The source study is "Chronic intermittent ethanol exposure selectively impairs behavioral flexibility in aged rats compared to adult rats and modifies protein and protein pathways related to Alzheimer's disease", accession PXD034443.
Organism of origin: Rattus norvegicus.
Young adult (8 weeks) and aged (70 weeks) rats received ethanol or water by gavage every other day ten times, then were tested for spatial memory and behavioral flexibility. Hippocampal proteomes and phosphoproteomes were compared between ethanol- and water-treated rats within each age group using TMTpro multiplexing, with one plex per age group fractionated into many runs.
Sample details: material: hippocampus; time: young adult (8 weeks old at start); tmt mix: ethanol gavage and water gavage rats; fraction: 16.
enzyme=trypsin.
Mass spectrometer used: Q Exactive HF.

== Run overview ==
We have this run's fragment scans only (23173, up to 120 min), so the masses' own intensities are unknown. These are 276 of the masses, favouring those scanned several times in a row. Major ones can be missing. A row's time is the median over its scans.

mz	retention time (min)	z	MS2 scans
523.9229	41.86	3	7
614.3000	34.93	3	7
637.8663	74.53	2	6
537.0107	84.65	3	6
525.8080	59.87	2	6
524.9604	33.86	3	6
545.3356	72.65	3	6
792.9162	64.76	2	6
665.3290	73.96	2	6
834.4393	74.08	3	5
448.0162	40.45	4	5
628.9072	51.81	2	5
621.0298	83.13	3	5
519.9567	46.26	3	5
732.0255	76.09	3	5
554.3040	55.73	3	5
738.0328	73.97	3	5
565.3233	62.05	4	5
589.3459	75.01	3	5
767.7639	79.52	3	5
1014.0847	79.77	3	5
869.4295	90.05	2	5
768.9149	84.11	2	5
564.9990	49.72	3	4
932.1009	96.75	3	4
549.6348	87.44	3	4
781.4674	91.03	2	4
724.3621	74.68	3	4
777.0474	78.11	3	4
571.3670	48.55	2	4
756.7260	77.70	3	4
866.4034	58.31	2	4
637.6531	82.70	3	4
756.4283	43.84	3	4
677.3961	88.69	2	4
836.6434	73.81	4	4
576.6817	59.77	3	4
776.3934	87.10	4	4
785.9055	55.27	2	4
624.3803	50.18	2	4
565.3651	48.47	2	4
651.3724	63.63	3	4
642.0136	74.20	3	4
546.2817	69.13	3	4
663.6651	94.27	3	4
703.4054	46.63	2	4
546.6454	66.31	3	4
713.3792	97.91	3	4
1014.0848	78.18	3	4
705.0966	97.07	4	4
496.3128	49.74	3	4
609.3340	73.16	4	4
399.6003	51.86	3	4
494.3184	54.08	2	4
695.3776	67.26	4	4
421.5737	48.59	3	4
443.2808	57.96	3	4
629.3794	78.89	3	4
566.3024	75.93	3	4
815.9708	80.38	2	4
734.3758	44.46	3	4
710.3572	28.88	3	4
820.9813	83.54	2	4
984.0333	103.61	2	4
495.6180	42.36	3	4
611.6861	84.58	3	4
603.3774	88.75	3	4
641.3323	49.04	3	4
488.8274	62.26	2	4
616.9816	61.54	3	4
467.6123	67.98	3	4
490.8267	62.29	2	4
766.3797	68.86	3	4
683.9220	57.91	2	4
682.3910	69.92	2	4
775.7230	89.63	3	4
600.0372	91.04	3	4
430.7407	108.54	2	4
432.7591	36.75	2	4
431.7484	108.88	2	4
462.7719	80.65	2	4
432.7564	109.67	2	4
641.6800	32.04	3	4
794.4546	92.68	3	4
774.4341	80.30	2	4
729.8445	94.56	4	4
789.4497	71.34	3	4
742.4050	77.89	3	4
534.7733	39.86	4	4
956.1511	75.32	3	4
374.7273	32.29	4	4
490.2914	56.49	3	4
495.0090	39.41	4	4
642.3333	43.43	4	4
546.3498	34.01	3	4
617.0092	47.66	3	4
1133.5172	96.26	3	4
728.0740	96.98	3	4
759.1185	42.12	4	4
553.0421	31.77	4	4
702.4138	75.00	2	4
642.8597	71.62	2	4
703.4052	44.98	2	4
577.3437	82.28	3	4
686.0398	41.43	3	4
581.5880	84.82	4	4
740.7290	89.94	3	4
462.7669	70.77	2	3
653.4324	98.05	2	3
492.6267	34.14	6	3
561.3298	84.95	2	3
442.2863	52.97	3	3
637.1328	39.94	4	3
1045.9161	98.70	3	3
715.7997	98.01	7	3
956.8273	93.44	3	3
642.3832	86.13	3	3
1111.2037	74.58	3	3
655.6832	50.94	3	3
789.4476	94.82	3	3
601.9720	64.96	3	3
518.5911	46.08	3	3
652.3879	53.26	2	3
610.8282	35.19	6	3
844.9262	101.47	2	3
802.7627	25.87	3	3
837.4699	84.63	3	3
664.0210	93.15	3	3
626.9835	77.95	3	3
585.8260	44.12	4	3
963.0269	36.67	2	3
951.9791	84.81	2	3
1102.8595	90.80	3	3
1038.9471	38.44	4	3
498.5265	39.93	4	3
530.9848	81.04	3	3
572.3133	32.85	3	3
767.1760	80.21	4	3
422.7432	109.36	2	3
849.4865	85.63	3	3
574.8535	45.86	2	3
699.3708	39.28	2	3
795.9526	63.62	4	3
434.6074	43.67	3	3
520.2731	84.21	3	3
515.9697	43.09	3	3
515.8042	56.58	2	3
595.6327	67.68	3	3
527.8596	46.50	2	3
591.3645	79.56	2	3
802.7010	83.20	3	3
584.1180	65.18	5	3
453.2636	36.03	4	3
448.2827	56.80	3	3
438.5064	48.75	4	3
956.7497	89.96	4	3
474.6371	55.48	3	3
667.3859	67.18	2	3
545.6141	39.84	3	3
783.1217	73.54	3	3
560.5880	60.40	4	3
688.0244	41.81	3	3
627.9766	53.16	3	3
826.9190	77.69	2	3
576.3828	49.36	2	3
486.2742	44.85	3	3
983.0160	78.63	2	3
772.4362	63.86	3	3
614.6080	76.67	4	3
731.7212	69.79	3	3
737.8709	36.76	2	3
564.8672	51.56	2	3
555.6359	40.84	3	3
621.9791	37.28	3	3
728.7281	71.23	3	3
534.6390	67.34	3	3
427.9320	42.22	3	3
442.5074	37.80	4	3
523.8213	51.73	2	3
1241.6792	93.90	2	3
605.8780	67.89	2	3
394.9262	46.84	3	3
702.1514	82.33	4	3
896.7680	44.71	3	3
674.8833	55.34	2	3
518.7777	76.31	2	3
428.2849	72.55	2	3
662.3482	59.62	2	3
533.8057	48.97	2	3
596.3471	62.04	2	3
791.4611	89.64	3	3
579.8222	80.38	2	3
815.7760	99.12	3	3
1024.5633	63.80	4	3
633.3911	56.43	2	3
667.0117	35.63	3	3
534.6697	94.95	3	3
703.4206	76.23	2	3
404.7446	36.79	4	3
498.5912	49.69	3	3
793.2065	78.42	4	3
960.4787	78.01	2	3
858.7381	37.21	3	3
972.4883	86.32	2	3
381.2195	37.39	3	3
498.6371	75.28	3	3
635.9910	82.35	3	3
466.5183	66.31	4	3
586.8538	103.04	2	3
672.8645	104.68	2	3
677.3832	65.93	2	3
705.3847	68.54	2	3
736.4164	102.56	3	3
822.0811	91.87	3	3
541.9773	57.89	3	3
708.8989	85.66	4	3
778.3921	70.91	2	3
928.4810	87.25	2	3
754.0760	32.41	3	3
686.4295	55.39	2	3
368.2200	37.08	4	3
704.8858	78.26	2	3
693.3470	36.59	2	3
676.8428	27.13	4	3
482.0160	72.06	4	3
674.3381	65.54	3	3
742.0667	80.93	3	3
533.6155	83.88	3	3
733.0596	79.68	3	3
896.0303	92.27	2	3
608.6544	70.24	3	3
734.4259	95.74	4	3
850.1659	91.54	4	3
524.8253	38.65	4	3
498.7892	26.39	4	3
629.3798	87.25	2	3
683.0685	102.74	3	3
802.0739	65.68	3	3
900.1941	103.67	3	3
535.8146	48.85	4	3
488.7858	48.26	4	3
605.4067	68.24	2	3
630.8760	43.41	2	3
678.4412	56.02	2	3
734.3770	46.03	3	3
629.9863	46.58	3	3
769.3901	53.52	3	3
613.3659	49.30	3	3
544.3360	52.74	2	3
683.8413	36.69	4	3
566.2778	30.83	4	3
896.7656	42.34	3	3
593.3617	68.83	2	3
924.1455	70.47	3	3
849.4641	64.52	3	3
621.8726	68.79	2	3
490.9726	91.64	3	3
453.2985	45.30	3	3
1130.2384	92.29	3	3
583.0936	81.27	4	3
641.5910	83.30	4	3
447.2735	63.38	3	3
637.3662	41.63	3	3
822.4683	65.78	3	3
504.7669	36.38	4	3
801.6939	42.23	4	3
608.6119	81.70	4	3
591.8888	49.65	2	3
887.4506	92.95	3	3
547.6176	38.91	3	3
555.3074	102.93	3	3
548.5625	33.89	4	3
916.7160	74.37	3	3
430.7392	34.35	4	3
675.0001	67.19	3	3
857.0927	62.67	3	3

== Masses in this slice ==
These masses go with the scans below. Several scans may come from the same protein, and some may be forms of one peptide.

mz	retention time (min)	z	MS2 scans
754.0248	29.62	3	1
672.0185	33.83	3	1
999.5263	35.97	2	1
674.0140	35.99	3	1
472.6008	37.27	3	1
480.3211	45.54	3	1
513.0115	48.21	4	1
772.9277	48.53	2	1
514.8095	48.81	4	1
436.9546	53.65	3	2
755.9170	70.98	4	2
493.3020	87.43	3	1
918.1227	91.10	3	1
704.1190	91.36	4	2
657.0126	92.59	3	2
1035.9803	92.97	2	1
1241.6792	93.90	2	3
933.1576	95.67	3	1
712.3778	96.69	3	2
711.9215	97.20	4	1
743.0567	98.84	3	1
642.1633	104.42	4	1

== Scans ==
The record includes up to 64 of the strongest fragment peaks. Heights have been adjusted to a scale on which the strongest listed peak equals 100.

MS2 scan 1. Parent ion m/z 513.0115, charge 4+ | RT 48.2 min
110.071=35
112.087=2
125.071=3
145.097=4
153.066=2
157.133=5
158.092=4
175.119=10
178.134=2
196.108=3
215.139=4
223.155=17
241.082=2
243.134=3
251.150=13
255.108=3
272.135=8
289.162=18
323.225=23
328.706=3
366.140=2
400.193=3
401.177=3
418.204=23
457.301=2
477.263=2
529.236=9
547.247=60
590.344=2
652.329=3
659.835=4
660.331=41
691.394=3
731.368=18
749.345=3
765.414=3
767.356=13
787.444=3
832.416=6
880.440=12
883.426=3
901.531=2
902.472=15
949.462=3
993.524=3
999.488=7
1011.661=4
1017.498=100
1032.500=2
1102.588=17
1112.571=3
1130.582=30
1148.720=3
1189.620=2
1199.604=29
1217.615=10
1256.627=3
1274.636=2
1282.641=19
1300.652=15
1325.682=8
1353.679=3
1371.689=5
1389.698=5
Fragment assignments: 110.071 = imm. H, 112.087 = imm. R-NH3, 158.092 = y1-NH3, 175.119 = y1, 215.139 = int(IT), 243.134 = int(LE), 272.135 = y2-NH3, 289.162 = y2, 328.706 = b3 2+, 400.193 = y3-H2O, 401.177 = y3-NH3, 418.204 = y3, 529.236 = y4-H2O, 547.247 = y4, 659.835 = b9 2+, 660.331 = y5, 731.368 = y6, 787.444 = b4, 832.416 = y7, 902.472 = b5, 999.488 = b6-H2O, 1017.498 = b6, 1102.588 = a7, 1112.571 = b7-H2O, 1130.582 = b7, 1189.620 = a8, 1199.604 = b8-H2O, 1217.615 = b8, 1300.652 = b9-H2O, 1371.689 = b10-H2O, 1389.698 = b10
Match: (+304.21)-HITMDDLSTALEENR
Assignment confidence: 99%
From: Branched-chain-amino-acid aminotransferase, cytosolic (Bcat1, P54690)

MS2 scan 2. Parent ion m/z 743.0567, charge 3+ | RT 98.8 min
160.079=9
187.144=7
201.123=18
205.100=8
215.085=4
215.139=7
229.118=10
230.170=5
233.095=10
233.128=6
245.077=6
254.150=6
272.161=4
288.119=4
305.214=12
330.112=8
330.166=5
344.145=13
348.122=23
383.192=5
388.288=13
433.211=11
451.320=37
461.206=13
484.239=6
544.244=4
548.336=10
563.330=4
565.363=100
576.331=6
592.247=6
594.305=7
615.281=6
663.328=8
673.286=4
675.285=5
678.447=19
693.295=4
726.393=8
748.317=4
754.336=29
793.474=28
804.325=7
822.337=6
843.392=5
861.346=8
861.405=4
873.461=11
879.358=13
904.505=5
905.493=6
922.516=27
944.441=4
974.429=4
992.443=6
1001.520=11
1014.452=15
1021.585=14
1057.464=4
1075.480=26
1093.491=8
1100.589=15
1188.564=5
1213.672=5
Fragment assignments: 187.144 = int(IT-CO), 201.123 = int(DI-CO), 205.100 = a2, 215.085 = b2-H2O, 215.139 = int(IT), 229.118 = int(DI), 233.095 = b2, 245.077 = int(ED), 254.150 = int(GIT-H2O), 272.161 = int(GIT), 288.119 = int(TEG), 305.214 = cleaved tag, 330.112 = b3-H2O, 330.166 = int(TDI), 344.145 = int(VED), 348.122 = b3, 433.211 = a4, 451.320 = y1, 461.206 = b4, 548.336 = y2-NH3, 565.363 = y2, 592.247 = b5, 675.285 = b6-H2O, 678.447 = y3, 693.295 = b6, 793.474 = y4, 804.325 = b7-H2O, 822.337 = b7, 861.346 = b8-H2O, 879.358 = b8, 904.505 = y5-H2O, 905.493 = y5-NH3, 922.516 = y5, 974.429 = b9-H2O, 992.443 = b9, 1021.585 = y6, 1075.480 = b10-H2O, 1093.491 = b10, 1188.564 = b11-H2O
Match: MTDIMTEGITIVEDINK(+304.21)
Assignment confidence: 99%
From: Syntaxin-binding protein 1 (Stxbp1, P61765)

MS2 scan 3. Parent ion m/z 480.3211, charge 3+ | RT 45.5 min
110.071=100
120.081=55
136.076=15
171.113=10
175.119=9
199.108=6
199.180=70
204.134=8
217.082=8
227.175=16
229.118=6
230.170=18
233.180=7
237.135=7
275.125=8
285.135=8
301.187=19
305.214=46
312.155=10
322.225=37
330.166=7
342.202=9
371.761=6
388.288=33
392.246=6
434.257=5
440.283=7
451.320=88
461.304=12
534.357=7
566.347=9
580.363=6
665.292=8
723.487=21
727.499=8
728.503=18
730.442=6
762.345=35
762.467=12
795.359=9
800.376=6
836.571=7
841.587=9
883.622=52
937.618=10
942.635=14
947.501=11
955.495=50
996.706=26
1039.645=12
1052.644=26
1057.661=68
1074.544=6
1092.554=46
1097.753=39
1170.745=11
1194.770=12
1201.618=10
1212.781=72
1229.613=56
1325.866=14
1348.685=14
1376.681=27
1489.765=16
Fragment assignments: 199.180 = a2, 227.175 = b2, 305.214 = cleaved tag, 312.155 = int(LDT-H2O), 330.166 = int(LDT), 342.202 = b3, 451.320 = y1, 762.467 = int(DTLK(+304.21)), 883.622 = y2, 996.706 = y3, 1097.753 = y4, 1194.770 = y5-H2O, 1212.781 = y5, 1325.866 = y6
Match: LLDTLK(+304.21)K(+304.21)
Assignment confidence: 99%
From: Syntaxin-binding protein 1 (Stxbp1, P61765)

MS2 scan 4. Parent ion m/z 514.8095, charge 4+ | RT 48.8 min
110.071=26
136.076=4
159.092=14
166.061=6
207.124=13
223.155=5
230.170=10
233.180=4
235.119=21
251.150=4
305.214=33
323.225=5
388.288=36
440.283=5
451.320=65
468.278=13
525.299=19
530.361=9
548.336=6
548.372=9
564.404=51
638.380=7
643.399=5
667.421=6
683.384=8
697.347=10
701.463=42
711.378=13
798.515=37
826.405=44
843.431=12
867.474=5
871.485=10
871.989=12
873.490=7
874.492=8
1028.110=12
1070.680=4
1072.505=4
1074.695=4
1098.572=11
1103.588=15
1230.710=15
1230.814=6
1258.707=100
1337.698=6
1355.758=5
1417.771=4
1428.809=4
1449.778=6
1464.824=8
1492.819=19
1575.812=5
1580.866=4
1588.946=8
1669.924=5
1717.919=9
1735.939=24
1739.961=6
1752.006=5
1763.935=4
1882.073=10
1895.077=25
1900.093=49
Fragment assignments: 110.071 = imm. H, 136.076 = imm. Y, 159.092 = imm. W, 207.124 = int(PH-CO), 223.155 = int(HI-CO), 235.119 = int(PH), 251.150 = int(HI), 305.214 = cleaved tag, 440.283 = a1, 451.320 = y1, 468.278 = b1, 525.299 = b2, 530.361 = int(K(+304.21)P), 548.336 = int(DK(+304.21)), 564.404 = y2, 667.421 = int(K(+304.21)PH), 683.384 = a3, 701.463 = y3, 711.378 = b3, 798.515 = y4, 826.405 = b4, 1230.710 = a5, 1230.814 = y5, 1258.707 = b5, 1355.758 = b6, 1464.824 = a7, 1492.819 = b7, 1588.946 = y8
Match: (+304.21)-YGWDK(+304.21)PHIK(+304.21)
Assignment confidence: 99%
From: Branched-chain-amino-acid aminotransferase, cytosolic (Bcat1, P54690)

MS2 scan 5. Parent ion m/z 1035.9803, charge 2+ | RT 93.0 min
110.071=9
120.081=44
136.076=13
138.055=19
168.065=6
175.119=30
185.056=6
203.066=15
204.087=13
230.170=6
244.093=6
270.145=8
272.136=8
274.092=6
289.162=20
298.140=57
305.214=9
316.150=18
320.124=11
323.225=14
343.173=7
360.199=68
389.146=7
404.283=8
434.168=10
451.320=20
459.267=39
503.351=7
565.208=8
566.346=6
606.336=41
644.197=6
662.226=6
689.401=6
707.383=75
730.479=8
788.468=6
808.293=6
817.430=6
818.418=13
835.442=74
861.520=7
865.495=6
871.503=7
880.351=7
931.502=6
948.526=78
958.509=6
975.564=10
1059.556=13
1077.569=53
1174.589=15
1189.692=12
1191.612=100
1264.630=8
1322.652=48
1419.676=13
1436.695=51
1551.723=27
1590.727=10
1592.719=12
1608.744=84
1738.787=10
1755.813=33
Fragment assignments: 120.081 = imm. F, 175.119 = y1, 185.056 = b2-H2O, 203.066 = b2, 244.093 = int(NE), 272.136 = y2-NH3, 289.162 = y2, 298.140 = b3-H2O, 316.150 = b3, 320.124 = int(FGD), 343.173 = y3-NH3, 360.199 = y3, 434.168 = int(FGDN), 459.267 = y4, 606.336 = y5, 707.383 = y6, 817.430 = y7-H2O, 818.418 = y7-NH3, 835.442 = y7, 880.351 = b8, 931.502 = y8-NH3, 948.526 = y8, 1059.556 = y9-H2O, 1077.569 = y9, 1174.589 = y10-NH3, 1191.612 = y10, 1322.652 = y11, 1419.676 = y12-NH3, 1436.695 = y12, 1551.723 = y13, 1590.727 = y14-H2O, 1608.744 = y14, 1738.787 = y15-NH3, 1755.813 = y15
Match: DSIFGDNMNELQTFVANR
Assignment confidence: 99%
From: Glutamate receptor ionotropic, NMDA 2A (Grin2a, Q00959)

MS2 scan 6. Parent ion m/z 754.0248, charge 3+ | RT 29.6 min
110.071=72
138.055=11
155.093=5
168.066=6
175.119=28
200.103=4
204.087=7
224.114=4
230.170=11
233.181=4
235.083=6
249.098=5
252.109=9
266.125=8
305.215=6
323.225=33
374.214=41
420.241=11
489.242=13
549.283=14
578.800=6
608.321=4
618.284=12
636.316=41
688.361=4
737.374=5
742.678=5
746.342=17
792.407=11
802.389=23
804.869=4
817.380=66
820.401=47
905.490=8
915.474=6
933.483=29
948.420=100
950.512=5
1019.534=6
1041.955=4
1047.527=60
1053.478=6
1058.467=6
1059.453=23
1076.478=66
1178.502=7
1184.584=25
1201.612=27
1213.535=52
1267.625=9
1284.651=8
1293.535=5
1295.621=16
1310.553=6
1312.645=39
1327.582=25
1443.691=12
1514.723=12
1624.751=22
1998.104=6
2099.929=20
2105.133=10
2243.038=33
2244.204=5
Fragment assignments: 110.071 = imm. H, 175.119 = y1, 200.103 = int(AQ), 224.114 = int(NH-CO), 252.109 = int(NH), 266.125 = int(HQ), 305.215 = cleaved tag, 374.214 = y3, 420.241 = b1, 489.242 = y4, 549.283 = b2, 608.321 = a3, 618.284 = y5, 636.316 = b3, 746.342 = y6, 792.407 = a5, 802.389 = b5-H2O, 817.380 = y7, 820.401 = b5, 905.490 = a6, 915.474 = b6-H2O, 933.483 = b6, 948.420 = y8, 1019.534 = a7, 1047.527 = b7, 1058.467 = y9-H2O, 1059.453 = y9-NH3, 1076.478 = y9, 1184.584 = b8, 1213.535 = y10, 1284.651 = a9, 1295.621 = b9-NH3, 1310.553 = y11-NH3, 1312.645 = b9, 1327.582 = y11, 1443.691 = b10, 1514.723 = b11, 1624.751 = y14
Match: (+304.21)-DESPSINHQMAQEDAQR
Assignment confidence: 99%
From: Annexin (Anxa7, F7F6D1)

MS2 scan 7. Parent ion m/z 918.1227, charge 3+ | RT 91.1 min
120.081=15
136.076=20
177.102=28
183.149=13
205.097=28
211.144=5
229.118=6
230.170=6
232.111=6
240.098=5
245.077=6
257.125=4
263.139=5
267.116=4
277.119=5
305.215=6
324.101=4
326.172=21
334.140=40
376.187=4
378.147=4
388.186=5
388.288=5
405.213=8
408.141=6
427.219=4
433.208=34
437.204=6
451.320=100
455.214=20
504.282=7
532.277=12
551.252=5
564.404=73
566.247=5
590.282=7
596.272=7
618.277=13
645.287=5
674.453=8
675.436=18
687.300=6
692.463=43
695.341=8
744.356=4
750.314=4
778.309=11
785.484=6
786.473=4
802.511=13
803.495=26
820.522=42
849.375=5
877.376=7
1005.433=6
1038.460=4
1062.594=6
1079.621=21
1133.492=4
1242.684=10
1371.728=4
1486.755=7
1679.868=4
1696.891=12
Fragment assignments: 120.081 = imm. F, 136.076 = imm. Y, 177.102 = a2, 183.149 = int(PI-CO), 205.097 = b2, 211.144 = int(PI), 229.118 = int(EV), 245.077 = int(DE), 257.125 = int(QQ), 263.139 = int(VY), 277.119 = int(FE), 305.215 = cleaved tag, 324.101 = int(YC(+57.02)), 326.172 = int(PID), 334.140 = b3, 376.187 = int(FEV), 405.213 = a4, 408.141 = int(DEY), 433.208 = b4, 451.320 = y1, 455.214 = int(EPID), 504.282 = a5, 532.277 = b5, 564.404 = y2, 618.277 = int(PIDEY), 674.453 = y3-H2O, 675.436 = y3-NH3, 692.463 = y3, 695.341 = b6, 778.309 = int(PIDEYC(+57.02)), 802.511 = y4-H2O, 803.495 = y4-NH3, 820.522 = y4, 1038.460 = b9-H2O, 1062.594 = y6-NH3, 1079.621 = y6, 1242.684 = y7, 1371.728 = y8, 1486.755 = y9, 1679.868 = y11-NH3, 1696.891 = y11
Match: GFEVVYMTEPIDEYC(+57.02)VQQLK(+304.21)
Assignment confidence: 99%
From: Heat shock protein HSP 90-beta (Hsp90ab1, P34058)

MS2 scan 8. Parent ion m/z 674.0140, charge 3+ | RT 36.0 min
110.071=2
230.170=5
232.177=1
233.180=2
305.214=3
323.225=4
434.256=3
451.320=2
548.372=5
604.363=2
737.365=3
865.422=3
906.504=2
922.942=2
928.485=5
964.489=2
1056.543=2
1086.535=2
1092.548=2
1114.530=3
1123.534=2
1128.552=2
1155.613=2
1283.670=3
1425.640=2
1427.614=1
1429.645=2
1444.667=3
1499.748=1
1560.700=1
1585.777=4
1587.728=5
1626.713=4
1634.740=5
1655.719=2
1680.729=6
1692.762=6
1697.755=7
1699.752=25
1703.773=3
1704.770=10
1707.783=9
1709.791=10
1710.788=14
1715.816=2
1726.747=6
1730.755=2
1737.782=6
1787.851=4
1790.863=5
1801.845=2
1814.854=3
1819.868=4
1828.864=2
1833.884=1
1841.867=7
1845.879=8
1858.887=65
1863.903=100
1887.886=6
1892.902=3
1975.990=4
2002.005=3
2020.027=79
Fragment assignments: no assignments
Match: unidentified

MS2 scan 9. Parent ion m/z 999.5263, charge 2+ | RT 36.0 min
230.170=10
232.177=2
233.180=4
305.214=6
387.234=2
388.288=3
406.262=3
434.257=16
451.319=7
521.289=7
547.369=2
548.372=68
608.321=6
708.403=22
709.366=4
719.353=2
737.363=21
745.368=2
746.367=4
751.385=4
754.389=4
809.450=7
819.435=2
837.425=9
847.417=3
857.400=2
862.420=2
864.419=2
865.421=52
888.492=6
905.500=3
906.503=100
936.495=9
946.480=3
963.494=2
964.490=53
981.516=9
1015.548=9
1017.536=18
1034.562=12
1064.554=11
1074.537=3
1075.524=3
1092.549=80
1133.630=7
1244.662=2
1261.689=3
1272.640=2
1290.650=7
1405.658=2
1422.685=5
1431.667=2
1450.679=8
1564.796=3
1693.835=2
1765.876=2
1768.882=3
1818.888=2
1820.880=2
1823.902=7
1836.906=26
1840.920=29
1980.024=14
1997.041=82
Fragment assignments: 305.214 = cleaved tag, 406.262 = a1, 434.257 = b1, 451.319 = y1, 521.289 = b2, 548.372 = y2, 608.321 = b3, 708.403 = y3, 709.366 = a4, 719.353 = b4-H2O, 737.363 = b4, 809.450 = y4, 837.425 = a5, 847.417 = b5-H2O, 865.421 = b5, 888.492 = y5-H2O, 906.503 = y5, 936.495 = a6, 946.480 = b6-H2O, 964.490 = b6, 1017.536 = y6-NH3, 1034.562 = y6, 1064.554 = a7, 1074.537 = b7-H2O, 1075.524 = b7-NH3, 1092.549 = b7, 1133.630 = y7, 1244.662 = y8-NH3, 1261.689 = y8, 1272.640 = b9-H2O, 1290.650 = b9, 1422.685 = a10, 1450.679 = b10, 1564.796 = y11
Match: (+304.21)-ESSEQVQPTC(+57.02)PK(+304.21)
Assignment confidence: 99%
From: Tetraspanin-2 (Tspan2, Q9JJW1)

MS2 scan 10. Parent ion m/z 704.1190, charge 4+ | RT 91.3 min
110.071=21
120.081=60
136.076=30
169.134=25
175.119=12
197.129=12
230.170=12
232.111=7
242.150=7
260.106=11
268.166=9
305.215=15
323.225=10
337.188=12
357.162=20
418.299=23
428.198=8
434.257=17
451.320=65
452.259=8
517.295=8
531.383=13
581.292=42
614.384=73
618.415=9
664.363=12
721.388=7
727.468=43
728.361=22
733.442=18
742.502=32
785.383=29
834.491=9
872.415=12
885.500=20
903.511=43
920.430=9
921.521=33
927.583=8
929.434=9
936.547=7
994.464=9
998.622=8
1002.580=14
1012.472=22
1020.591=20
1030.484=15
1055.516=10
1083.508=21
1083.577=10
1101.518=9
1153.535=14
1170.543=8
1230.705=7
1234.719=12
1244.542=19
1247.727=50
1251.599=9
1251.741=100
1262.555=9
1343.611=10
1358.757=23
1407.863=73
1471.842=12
Fragment assignments: 120.081 = imm. F, 136.076 = imm. Y, 268.166 = int(PVA), 305.215 = cleaved tag, 357.162 = int(VC(+57.02)P), 428.198 = int(C(+57.02)PVA), 434.257 = b1, 451.320 = y1, 517.295 = b2-CH4SO, 581.292 = b2, 614.384 = y2, 664.363 = b3-CH4SO, 721.388 = b4-CH4SO, 727.468 = y3, 728.361 = b3, 785.383 = b4, 872.415 = b5, 927.583 = y5, 929.434 = b6, 998.622 = y6, 1012.472 = b7-H2O, 1030.484 = b7, 1083.508 = b8-H2O, 1101.518 = b8
Match: (+304.21)-EM(+15.99)FGSGTAC(+57.02)VVC(+57.02)PVASILYK(+304.21)
Assignment confidence: 99%
From: Branched-chain-amino-acid aminotransferase, cytosolic (Bcat1, P54690)

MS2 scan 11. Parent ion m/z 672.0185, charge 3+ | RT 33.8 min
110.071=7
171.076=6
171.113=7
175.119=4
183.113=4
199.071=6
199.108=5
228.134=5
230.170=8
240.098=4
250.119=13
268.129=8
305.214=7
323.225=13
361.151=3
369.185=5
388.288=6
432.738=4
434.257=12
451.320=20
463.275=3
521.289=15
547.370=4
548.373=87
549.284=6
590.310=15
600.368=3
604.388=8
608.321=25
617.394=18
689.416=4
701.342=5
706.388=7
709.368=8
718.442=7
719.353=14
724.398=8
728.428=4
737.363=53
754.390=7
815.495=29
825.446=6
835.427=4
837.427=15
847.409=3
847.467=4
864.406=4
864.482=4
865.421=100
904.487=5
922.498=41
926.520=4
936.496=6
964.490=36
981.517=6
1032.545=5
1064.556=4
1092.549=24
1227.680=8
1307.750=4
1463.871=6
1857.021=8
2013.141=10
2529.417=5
Relative to scan 9, this peptide measures about 16.00 Da heavier. Recurring here: scan 9's b1, b2, b3, b4, b5, b6, b7 and y1. Moved by the same mass: that scan's y3 to 724.398, y4 to 825.446, y5 to 922.498.
Fragment assignments: 171.113 = int(PT-CO), 199.108 = int(PT), 228.134 = int(QV), 305.214 = cleaved tag, 434.257 = b1, 451.320 = y1, 521.289 = b2, 590.310 = b3-H2O, 608.321 = b3, 706.388 = y3-H2O, 709.368 = a4, 719.353 = b4-H2O, 724.398 = y3, 737.363 = b4, 825.446 = y4, 837.427 = a5, 847.409 = b5-H2O, 865.421 = b5, 904.487 = y5-H2O, 922.498 = y5, 936.496 = a6, 964.490 = b6, 1032.545 = y6-H2O, 1064.556 = a7, 1092.549 = b7
Match: (+304.21)-ESSEQVQPTC(+57.02)P(+15.99)K(+304.21)
Assignment confidence: 70%
From: Tetraspanin-2 (Tspan2, Q9JJW1), if the peptide is right

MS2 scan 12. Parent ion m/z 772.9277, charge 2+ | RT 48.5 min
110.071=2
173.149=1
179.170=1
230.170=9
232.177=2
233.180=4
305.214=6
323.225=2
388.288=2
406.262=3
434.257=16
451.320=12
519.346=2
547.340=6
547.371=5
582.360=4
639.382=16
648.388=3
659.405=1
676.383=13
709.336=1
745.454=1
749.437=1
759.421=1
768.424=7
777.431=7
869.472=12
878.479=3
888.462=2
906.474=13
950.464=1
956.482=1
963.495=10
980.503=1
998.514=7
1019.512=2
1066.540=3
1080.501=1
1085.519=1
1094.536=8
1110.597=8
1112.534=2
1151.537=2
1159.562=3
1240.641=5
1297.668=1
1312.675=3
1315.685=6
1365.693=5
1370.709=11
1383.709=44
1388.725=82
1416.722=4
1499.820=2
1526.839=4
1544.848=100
Fragment assignments: 305.214 = cleaved tag, 406.262 = a1, 434.257 = b1, 451.320 = y1, 519.346 = a2, 547.340 = b2, 582.360 = y2, 639.382 = y3, 648.388 = a3, 676.383 = b3, 749.437 = a4, 759.421 = b4-H2O, 768.424 = y4, 777.431 = b4, 869.472 = y5, 878.479 = a5, 888.462 = b5-H2O, 906.474 = b5, 963.495 = b6, 980.503 = y6-H2O, 998.514 = y6, 1066.540 = a7, 1094.536 = b7, 1544.848 = parent
Match: (+304.21)-ELETEGMK(+304.21)
Assignment confidence: 99%
From: [F-actin]-monooxygenase MICAL1 (Mical1, D3ZBP4)

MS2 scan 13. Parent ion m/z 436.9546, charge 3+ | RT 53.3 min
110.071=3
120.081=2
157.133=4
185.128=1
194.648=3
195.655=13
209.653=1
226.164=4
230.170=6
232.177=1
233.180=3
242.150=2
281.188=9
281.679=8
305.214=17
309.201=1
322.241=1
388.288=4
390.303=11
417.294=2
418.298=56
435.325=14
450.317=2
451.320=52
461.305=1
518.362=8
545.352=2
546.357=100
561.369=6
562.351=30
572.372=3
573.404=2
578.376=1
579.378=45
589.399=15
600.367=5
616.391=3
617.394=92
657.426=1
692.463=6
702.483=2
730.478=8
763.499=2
Fragment assignments: 157.133 = int(AL-CO), 185.128 = int(AL), 226.164 = y1 2+, 242.150 = int(LQ), 281.679 = y2-NH3 2+, 305.214 = cleaved tag, 451.320 = y1, 518.362 = a3, 546.357 = b3, 561.369 = y2-H2O, 562.351 = y2-NH3, 579.378 = y2, 589.399 = a4, 617.394 = b4, 692.463 = y3, 702.483 = a5, 730.478 = b5, 763.499 = y4
Match: (+304.21)-VAAALQK(+304.21)
Assignment confidence: 90%
From: Sciellin (Scel, A0A8I6AX24)

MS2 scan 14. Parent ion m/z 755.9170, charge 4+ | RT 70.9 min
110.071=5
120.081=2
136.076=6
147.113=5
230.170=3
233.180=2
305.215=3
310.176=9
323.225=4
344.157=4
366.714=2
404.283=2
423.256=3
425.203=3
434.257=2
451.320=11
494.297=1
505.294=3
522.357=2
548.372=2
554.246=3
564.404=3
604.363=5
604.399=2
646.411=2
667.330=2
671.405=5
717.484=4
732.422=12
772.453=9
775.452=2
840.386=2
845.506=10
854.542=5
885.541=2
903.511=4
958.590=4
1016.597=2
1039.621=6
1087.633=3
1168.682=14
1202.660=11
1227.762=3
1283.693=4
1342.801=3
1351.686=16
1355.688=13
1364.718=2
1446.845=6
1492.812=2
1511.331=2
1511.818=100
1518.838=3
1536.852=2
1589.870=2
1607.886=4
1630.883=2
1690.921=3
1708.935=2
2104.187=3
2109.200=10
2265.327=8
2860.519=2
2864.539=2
Fragment assignments: 110.071 = imm. H, 136.076 = imm. Y, 305.215 = cleaved tag, 344.157 = int(TQN), 451.320 = y1, 604.399 = b3, 671.405 = y3, 717.484 = b4, 772.453 = y4, 854.542 = b5, 885.541 = y5, 1168.682 = b7, 1518.838 = b11-H2O, 1536.852 = b11, 1589.870 = b12-H2O, 1607.886 = b12, 1690.921 = b13-H2O, 1708.935 = b13
Match: (+304.21)-SIVIHWQPPSSATQNGQITGYK(+304.21)
Assignment confidence: 99%
From: Neogenin (Neo1, P97603)
Looks chimeric with: (+304.21)-VLEEQINEGEQQLK(+304.21), 3+, precursor 755.76. Ions: 564.404 = y2, 646.411 = b3, 775.452 = b4, 903.511 = b5, 1016.597 = b6

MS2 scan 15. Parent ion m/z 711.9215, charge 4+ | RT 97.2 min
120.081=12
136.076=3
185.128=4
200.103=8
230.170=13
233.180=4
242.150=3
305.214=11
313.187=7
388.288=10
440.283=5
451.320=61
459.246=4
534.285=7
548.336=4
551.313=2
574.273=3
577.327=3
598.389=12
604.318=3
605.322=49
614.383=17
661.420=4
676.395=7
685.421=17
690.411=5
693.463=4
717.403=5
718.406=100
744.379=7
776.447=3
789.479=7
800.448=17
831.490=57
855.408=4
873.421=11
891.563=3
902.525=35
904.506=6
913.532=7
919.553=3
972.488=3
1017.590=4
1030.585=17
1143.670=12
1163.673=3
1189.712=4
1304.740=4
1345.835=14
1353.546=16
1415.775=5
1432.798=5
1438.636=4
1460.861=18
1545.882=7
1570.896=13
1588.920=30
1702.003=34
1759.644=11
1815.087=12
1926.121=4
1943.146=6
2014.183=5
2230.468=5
Fragment assignments: 136.076 = imm. Y, 185.128 = int(AL), 200.103 = int(AQ), 242.150 = int(QL), 305.214 = cleaved tag, 313.187 = int(LAQ), 451.320 = y1, 534.285 = b2, 548.336 = int(DK(+304.21)), 577.327 = a3, 605.322 = b3, 614.383 = y2, 661.420 = int(DK(+304.21)L), 676.395 = int(QDK(+304.21)), 685.421 = y3, 690.411 = a4, 718.406 = b4, 776.447 = int(DK(+304.21)LD), 789.479 = int(IQDK(+304.21)), 800.448 = y4, 831.490 = b5, 902.525 = b6, 913.532 = y5, 1030.585 = b7, 1143.670 = b8, 1345.835 = y6, 1460.861 = y7, 1570.896 = y8-H2O, 1588.920 = y8, 1702.003 = y9, 1815.087 = y10, 1926.121 = y11-NH3, 1943.146 = y11, 2014.183 = y12
Match: (+304.21)-DNALLAQLIQDK(+304.21)LDAYK(+304.21)
Assignment confidence: 99%
From: Syntaxin-binding protein 1 (Stxbp1, P61765)

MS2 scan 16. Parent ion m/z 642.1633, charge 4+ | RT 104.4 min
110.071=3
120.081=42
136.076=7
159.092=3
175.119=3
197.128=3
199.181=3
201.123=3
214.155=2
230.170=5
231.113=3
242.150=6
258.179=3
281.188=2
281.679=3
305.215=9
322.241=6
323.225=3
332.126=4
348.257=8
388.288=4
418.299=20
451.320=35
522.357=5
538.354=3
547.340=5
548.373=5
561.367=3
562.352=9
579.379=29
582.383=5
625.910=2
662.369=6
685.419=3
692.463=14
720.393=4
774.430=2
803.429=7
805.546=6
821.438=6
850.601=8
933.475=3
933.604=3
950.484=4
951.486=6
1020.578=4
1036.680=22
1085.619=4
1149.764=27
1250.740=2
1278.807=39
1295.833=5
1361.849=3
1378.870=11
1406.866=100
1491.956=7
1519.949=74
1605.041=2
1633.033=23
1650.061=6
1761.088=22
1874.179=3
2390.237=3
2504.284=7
Fragment assignments: 159.092 = imm. W, 214.155 = int(QL-CO), 242.150 = int(QL), 281.679 = y2-NH3 2+, 305.215 = cleaved tag, 451.320 = y1, 561.367 = y2-H2O, 562.352 = y2-NH3, 579.379 = y2, 692.463 = y3, 805.546 = y4, 850.601 = b2, 933.604 = y5, 1036.680 = b3, 1149.764 = b4, 1278.807 = b5, 1378.870 = a6, 1406.866 = b6, 1491.956 = a7, 1519.949 = b7, 1605.041 = a8, 1633.033 = b8, 1761.088 = b9, 1874.179 = b10
Match: (+304.21)-K(+304.21)LWLEQLLQLIQK(+304.21)
Assignment confidence: 95%
From: [F-actin]-monooxygenase MICAL1 (Mical1, D3ZBP4)

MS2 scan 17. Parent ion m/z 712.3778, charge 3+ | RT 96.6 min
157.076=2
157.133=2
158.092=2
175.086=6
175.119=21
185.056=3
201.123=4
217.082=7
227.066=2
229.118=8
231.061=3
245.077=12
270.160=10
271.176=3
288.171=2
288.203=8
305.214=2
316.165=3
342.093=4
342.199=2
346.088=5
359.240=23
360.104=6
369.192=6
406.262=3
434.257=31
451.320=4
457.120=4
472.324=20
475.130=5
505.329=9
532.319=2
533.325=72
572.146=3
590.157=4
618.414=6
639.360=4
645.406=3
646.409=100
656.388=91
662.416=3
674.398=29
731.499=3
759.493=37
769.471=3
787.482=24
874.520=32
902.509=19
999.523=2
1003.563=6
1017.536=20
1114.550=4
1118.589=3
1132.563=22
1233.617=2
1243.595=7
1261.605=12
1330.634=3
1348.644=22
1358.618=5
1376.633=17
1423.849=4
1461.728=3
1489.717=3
Fragment assignments: 158.092 = y1-NH3, 175.119 = y1, 201.123 = int(LD-CO), 217.082 = int(DE-CO), 227.066 = int(DE-H2O), 229.118 = int(LD), 231.061 = int(DD), 245.077 = int(DE), 271.176 = y2-NH3, 288.171 = int(LW(+15.99)-CO), 288.203 = y2, 305.214 = cleaved tag, 316.165 = int(LW(+15.99)), 342.093 = int(DED-H2O), 346.088 = int(DDD), 359.240 = y3, 360.104 = int(DED), 406.262 = a1, 434.257 = b1, 472.324 = y4, 475.130 = int(DEDD), 505.329 = a2, 533.325 = b2, 618.414 = a3, 646.409 = b3, 674.398 = y5, 731.499 = a4, 759.493 = b4, 787.482 = y6, 874.520 = b5, 902.509 = y7, 999.523 = y8-H2O, 1003.563 = b6, 1017.536 = y8, 1114.550 = y9-H2O, 1118.589 = b7, 1132.563 = y9, 1233.617 = b8, 1243.595 = y10-H2O, 1261.605 = y10, 1330.634 = b9-H2O, 1348.644 = b9, 1358.618 = y11-H2O, 1376.633 = y11, 1461.728 = b10, 1489.717 = y12
Match: (+304.21)-EVLLDEDDDLW(+15.99)IALR
Assignment confidence: 90%
From: Syntaxin-binding protein 1 (Stxbp1, P61765)

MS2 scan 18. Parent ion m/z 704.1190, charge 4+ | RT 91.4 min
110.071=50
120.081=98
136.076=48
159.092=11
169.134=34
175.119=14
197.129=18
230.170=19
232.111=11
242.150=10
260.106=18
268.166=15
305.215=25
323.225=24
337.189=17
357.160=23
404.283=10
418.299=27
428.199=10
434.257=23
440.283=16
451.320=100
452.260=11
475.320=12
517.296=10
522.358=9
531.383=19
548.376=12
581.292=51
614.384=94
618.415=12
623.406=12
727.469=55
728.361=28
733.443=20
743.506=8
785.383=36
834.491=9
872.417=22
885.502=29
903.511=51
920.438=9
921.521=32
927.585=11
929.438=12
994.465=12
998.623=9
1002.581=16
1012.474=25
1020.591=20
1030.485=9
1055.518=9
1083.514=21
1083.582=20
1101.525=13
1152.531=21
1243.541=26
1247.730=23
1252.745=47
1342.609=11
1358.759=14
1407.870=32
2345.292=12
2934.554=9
The same precursor as scan 10 and at about the same time. The peaks in common include that scan's b6, b7, b8, y1, y2, y3, y5 and y6.
Fragment assignments: 120.081 = imm. F, 136.076 = imm. Y, 169.134 = int(PV-CO), 197.129 = int(PV), 232.111 = int(C(+57.02)V-CO), 260.106 = int(C(+57.02)V), 268.166 = int(PVA), 305.215 = cleaved tag, 357.160 = int(VC(+57.02)P), 428.199 = int(C(+57.02)PVA), 434.257 = b1, 451.320 = y1, 517.296 = b2-CH4SO, 581.292 = b2, 614.384 = y2, 727.469 = y3, 728.361 = b3, 785.383 = b4, 872.417 = b5, 927.585 = y5, 929.438 = b6, 998.623 = y6, 1012.474 = b7-H2O, 1030.485 = b7, 1083.514 = b8-H2O, 1101.525 = b8, 1243.541 = b9-H2O, 1342.609 = b10-H2O
Match: (+304.21)-EM(+15.99)FGSGTAC(+57.02)VVC(+57.02)PVASILYK(+304.21)
Assignment confidence: 99%
From: Branched-chain-amino-acid aminotransferase, cytosolic (Bcat1, P54690)

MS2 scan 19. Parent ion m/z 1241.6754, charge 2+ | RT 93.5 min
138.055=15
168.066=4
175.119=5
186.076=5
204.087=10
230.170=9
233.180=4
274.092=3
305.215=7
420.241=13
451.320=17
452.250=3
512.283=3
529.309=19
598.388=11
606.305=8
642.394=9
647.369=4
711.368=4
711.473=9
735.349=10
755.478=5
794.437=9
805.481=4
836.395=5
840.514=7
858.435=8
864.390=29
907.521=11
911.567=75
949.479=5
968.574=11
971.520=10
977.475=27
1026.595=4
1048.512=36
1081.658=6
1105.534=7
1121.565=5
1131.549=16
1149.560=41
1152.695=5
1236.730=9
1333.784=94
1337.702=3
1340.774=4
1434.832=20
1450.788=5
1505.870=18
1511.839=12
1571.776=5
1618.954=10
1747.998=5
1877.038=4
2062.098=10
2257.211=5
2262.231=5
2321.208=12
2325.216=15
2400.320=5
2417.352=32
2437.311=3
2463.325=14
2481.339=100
Fragment assignments: 175.119 = y1, 305.215 = cleaved tag, 420.241 = b1, 512.283 = y5-NH3, 529.309 = y5, 606.305 = b3, 642.394 = y6, 735.349 = b4, 755.478 = y7, 836.395 = a5, 864.390 = b5, 911.567 = y9, 949.479 = a6, 977.475 = b6, 1026.595 = y10, 1048.512 = b7, 1121.565 = a8, 1131.549 = b8-H2O, 1149.560 = b8, 1236.730 = y12, 1333.784 = y13, 1434.832 = y14, 1505.870 = y15, 1571.776 = b12, 1618.954 = y16, 1747.998 = y17, 1877.038 = y18
Match: (+304.21)-DGEEELATPPLDGVILPGVTR
Assignment confidence: 99%
From: Branched-chain-amino-acid aminotransferase, cytosolic (Bcat1, P54690)
Looks chimeric with: (+304.21)-M(+15.99)SATFIGNSTAIQELFK(+304.21), 2+, precursor 1241.68. Ions: 451.320 = y1, 598.388 = y2, 711.368 = b4, 711.473 = y3, 840.514 = y4, 858.435 = b5, 968.574 = y5, 971.520 = b6, 1081.658 = y6, 1152.695 = y7, 1340.774 = y9, 1511.839 = y11

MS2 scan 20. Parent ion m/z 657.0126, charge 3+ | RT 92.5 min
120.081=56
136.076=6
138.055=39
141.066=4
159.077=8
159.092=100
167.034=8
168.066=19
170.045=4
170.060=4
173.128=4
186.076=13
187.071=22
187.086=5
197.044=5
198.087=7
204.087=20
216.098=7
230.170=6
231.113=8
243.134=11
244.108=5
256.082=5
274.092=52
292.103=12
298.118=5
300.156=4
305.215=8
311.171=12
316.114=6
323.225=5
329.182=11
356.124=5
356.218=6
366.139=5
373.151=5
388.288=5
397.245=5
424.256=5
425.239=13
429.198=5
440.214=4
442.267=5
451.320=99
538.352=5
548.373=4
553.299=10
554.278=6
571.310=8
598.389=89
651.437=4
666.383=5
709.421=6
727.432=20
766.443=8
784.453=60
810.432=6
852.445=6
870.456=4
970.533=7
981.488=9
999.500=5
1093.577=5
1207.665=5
Fragment assignments: 120.081 = imm. F, 159.077 = int(GE-CO), 159.092 = imm. W, 187.071 = int(GE), 198.087 = b2-H2O, 216.098 = b2, 243.134 = int(LE), 244.108 = int(WG), 300.156 = int(ELG), 305.215 = cleaved tag, 311.171 = b3-H2O, 316.114 = int(GEE), 329.182 = b3, 356.218 = int(ILE), 373.151 = int(EWG), 424.256 = b4-H2O, 425.239 = b4-NH3, 429.198 = int(ELGE), 442.267 = b4, 451.320 = y1, 553.299 = b5-H2O, 554.278 = b5-NH3, 571.310 = b5, 598.389 = y2, 666.383 = b6-H2O, 709.421 = y3-H2O, 727.432 = y3, 766.443 = y4-H2O, 784.453 = y4, 852.445 = b8-H2O, 870.456 = b8, 970.533 = y5, 981.488 = b9-H2O, 999.500 = b9
Match: QSILELGEEWGEFK(+304.21)
Assignment confidence: 99%
From: Branched-chain-amino-acid aminotransferase, cytosolic (Bcat1, P54690)

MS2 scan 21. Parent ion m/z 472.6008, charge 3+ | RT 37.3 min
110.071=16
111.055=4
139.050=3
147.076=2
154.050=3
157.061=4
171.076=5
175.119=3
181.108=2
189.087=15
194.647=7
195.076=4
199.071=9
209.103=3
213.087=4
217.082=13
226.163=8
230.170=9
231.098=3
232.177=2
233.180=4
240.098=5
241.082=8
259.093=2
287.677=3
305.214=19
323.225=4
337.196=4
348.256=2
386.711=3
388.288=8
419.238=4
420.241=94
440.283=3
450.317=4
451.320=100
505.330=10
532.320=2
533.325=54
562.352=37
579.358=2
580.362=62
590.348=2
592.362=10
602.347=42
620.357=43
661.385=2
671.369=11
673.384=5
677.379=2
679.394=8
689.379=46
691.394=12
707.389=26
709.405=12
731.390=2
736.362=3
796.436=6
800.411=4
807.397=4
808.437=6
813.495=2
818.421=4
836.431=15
Fragment assignments: 189.087 = int(SE-CO), 199.071 = int(SE-H2O), 217.082 = int(SE), 226.163 = y1 2+, 231.098 = int(EE-CO), 241.082 = int(EE-H2O), 259.093 = int(EE), 305.214 = cleaved tag, 420.241 = b1, 451.320 = y1, 505.330 = a2, 533.325 = b2, 562.352 = y2-H2O, 580.362 = y2, 592.362 = a3, 602.347 = b3-H2O, 620.357 = b3, 679.394 = a4, 689.379 = b4-H2O, 691.394 = y3-H2O, 707.389 = b4, 709.405 = y3, 796.436 = y4, 808.437 = a5, 818.421 = b5-H2O, 836.431 = b5
Match: (+304.21)-DLSSEEK(+304.21)
Assignment confidence: 99%
From: Tetraspanin-2 (Tspan2, Q9JJW1)

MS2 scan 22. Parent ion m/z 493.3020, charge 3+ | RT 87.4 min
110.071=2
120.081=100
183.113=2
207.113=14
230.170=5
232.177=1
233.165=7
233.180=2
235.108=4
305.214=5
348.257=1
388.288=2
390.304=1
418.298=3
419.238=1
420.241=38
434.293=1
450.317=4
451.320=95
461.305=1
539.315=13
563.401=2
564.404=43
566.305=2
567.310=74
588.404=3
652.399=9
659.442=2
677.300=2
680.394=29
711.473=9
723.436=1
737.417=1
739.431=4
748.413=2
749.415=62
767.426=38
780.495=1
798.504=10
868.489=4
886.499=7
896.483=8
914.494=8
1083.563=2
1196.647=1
Fragment assignments: 120.081 = imm. F, 207.113 = int(SF-CO), 235.108 = int(SF), 305.214 = cleaved tag, 420.241 = b1, 434.293 = y1-NH3, 451.320 = y1, 539.315 = a2, 564.404 = y2, 567.310 = b2, 652.399 = a3, 680.394 = b3, 711.473 = y3, 739.431 = a4, 749.415 = b4-H2O, 767.426 = b4, 780.495 = y4-H2O, 798.504 = y4, 886.499 = a5, 896.483 = b5-H2O, 914.494 = b5
Match: (+304.21)-DFISFIK(+304.21)
Assignment confidence: 99%
From: Glutamate receptor ionotropic, NMDA 2A (Grin2a, Q00959)

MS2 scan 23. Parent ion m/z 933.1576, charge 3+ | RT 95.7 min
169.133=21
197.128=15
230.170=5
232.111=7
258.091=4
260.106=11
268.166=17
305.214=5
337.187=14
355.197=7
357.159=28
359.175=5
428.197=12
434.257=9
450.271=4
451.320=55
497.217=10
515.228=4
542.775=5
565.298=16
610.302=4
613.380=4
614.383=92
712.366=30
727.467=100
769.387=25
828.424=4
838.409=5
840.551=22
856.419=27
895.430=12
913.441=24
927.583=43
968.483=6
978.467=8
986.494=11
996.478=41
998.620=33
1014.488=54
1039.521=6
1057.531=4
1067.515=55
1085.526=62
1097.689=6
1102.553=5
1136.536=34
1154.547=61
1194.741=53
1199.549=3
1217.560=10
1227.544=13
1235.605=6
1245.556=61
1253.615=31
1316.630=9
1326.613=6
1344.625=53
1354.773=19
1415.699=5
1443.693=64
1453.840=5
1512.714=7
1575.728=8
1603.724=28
Against scan 10, the neutral mass is about 16.00 Da lighter. Recurring here: scan 10's b1, y1, y2, y3, y5 and y6. Shifted by that mass: that scan's b2 to 565.298, b3 to 712.366, b4 to 769.387, b5 to 856.419, b6 to 913.441.
Fragment assignments: 169.133 = int(PV-CO), 197.128 = int(PV), 232.111 = int(C(+57.02)V-CO), 258.091 = int(C(+57.02)P), 260.106 = int(C(+57.02)V), 268.166 = int(PVA), 305.214 = cleaved tag, 355.197 = int(PVAS), 357.159 = int(VC(+57.02)P), 359.175 = int(C(+57.02)VV), 428.197 = int(C(+57.02)PVA), 434.257 = b1, 451.320 = y1, 565.298 = b2, 614.383 = y2, 712.366 = b3, 727.467 = y3, 769.387 = b4, 828.424 = a5, 838.409 = b5-H2O, 840.551 = y4, 856.419 = b5, 895.430 = b6-H2O, 913.441 = b6, 927.583 = y5, 986.494 = a7, 996.478 = b7-H2O, 998.620 = y6, 1014.488 = b7, 1057.531 = a8, 1067.515 = b8-H2O, 1085.526 = b8, 1097.689 = y7, 1194.741 = y8, 1217.560 = a9, 1227.544 = b9-H2O, 1245.556 = b9, 1316.630 = a10, 1326.613 = b10-H2O, 1344.625 = b10, 1354.773 = y9, 1415.699 = a11, 1443.693 = b11, 1453.840 = y10, 1575.728 = a12, 1603.724 = b12
Match: (+304.21)-EMFGSGTAC(+57.02)VVC(+57.02)PVASILYK(+304.21)
Assignment confidence: 99%
From: Branched-chain-amino-acid aminotransferase, cytosolic (Bcat1, P54690)

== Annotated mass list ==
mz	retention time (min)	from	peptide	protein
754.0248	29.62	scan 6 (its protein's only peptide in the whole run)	(+304.21)-DESPSINHQMAQEDAQR	Anxa7 (rests on one peptide)
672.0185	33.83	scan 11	(+304.21)-ESSEQVQPTC(+57.02)P(+15.99)K(+304.21) (uncertain)	Tspan2, if the peptide is right
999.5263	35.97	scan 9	(+304.21)-ESSEQVQPTC(+57.02)PK(+304.21)	Tspan2
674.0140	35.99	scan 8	unknown	-
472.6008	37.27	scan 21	(+304.21)-DLSSEEK(+304.21)	Tspan2
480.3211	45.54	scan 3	LLDTLK(+304.21)K(+304.21)	Stxbp1
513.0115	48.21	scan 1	(+304.21)-HITMDDLSTALEENR	Bcat1
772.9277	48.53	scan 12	(+304.21)-ELETEGMK(+304.21)	Mical1
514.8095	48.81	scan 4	(+304.21)-YGWDK(+304.21)PHIK(+304.21)	Bcat1
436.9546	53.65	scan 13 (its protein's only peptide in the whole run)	(+304.21)-VAAALQK(+304.21)	Scel (rests on one peptide)
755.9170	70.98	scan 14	(+304.21)-SIVIHWQPPSSATQNGQITGYK(+304.21)	Neo1
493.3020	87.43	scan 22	(+304.21)-DFISFIK(+304.21)	Grin2a
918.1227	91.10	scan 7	GFEVVYMTEPIDEYC(+57.02)VQQLK(+304.21)	Hsp90ab1
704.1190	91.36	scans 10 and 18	(+304.21)-EM(+15.99)FGSGTAC(+57.02)VVC(+57.02)PVASILYK(+304.21)	Bcat1
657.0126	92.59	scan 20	QSILELGEEWGEFK(+304.21)	Bcat1
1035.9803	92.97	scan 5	DSIFGDNMNELQTFVANR	Grin2a
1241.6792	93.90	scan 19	(+304.21)-DGEEELATPPLDGVILPGVTR	Bcat1
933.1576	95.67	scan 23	(+304.21)-EMFGSGTAC(+57.02)VVC(+57.02)PVASILYK(+304.21)	Bcat1
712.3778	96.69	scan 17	(+304.21)-EVLLDEDDDLW(+15.99)IALR	Stxbp1
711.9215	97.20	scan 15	(+304.21)-DNALLAQLIQDK(+304.21)LDAYK(+304.21)	Stxbp1
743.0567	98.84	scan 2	MTDIMTEGITIVEDINK(+304.21)	Stxbp1
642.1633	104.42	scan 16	(+304.21)-K(+304.21)LWLEQLLQLIQK(+304.21)	Mical1

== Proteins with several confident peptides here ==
- Scans 1, 4, 10, 18, 19, 20 and 23: 5 peptides of Branched-chain-amino-acid aminotransferase, cytosolic (Bcat1, P54690). These scans cover residues 91-99, 296-330, 335-349 and 352-371 of its 411 residues.
- Scans 2, 3, 15 and 17: 4 peptides of Syntaxin-binding protein 1 (Stxbp1, P61765). These scans cover residues 47-63, 197-213, 278-292 and 578-584 of its 594 residues.
- Scans 5 and 22: 2 peptides of Glutamate receptor ionotropic, NMDA 2A (Grin2a, Q00959). These scans cover residues 182-188 and 953-970 of its 1464 residues.
- Scans 9 and 21: 2 peptides of Tetraspanin-2 (Tspan2, Q9JJW1). These scans cover residues 44-50 and 155-166 of its 221 residues. Scan 11 may belong here too.
- Scans 12 and 16: 2 peptides of [F-actin]-monooxygenase MICAL1 (Mical1, D3ZBP4). These scans cover residues 931-938 and 955-967 of its 1047 residues.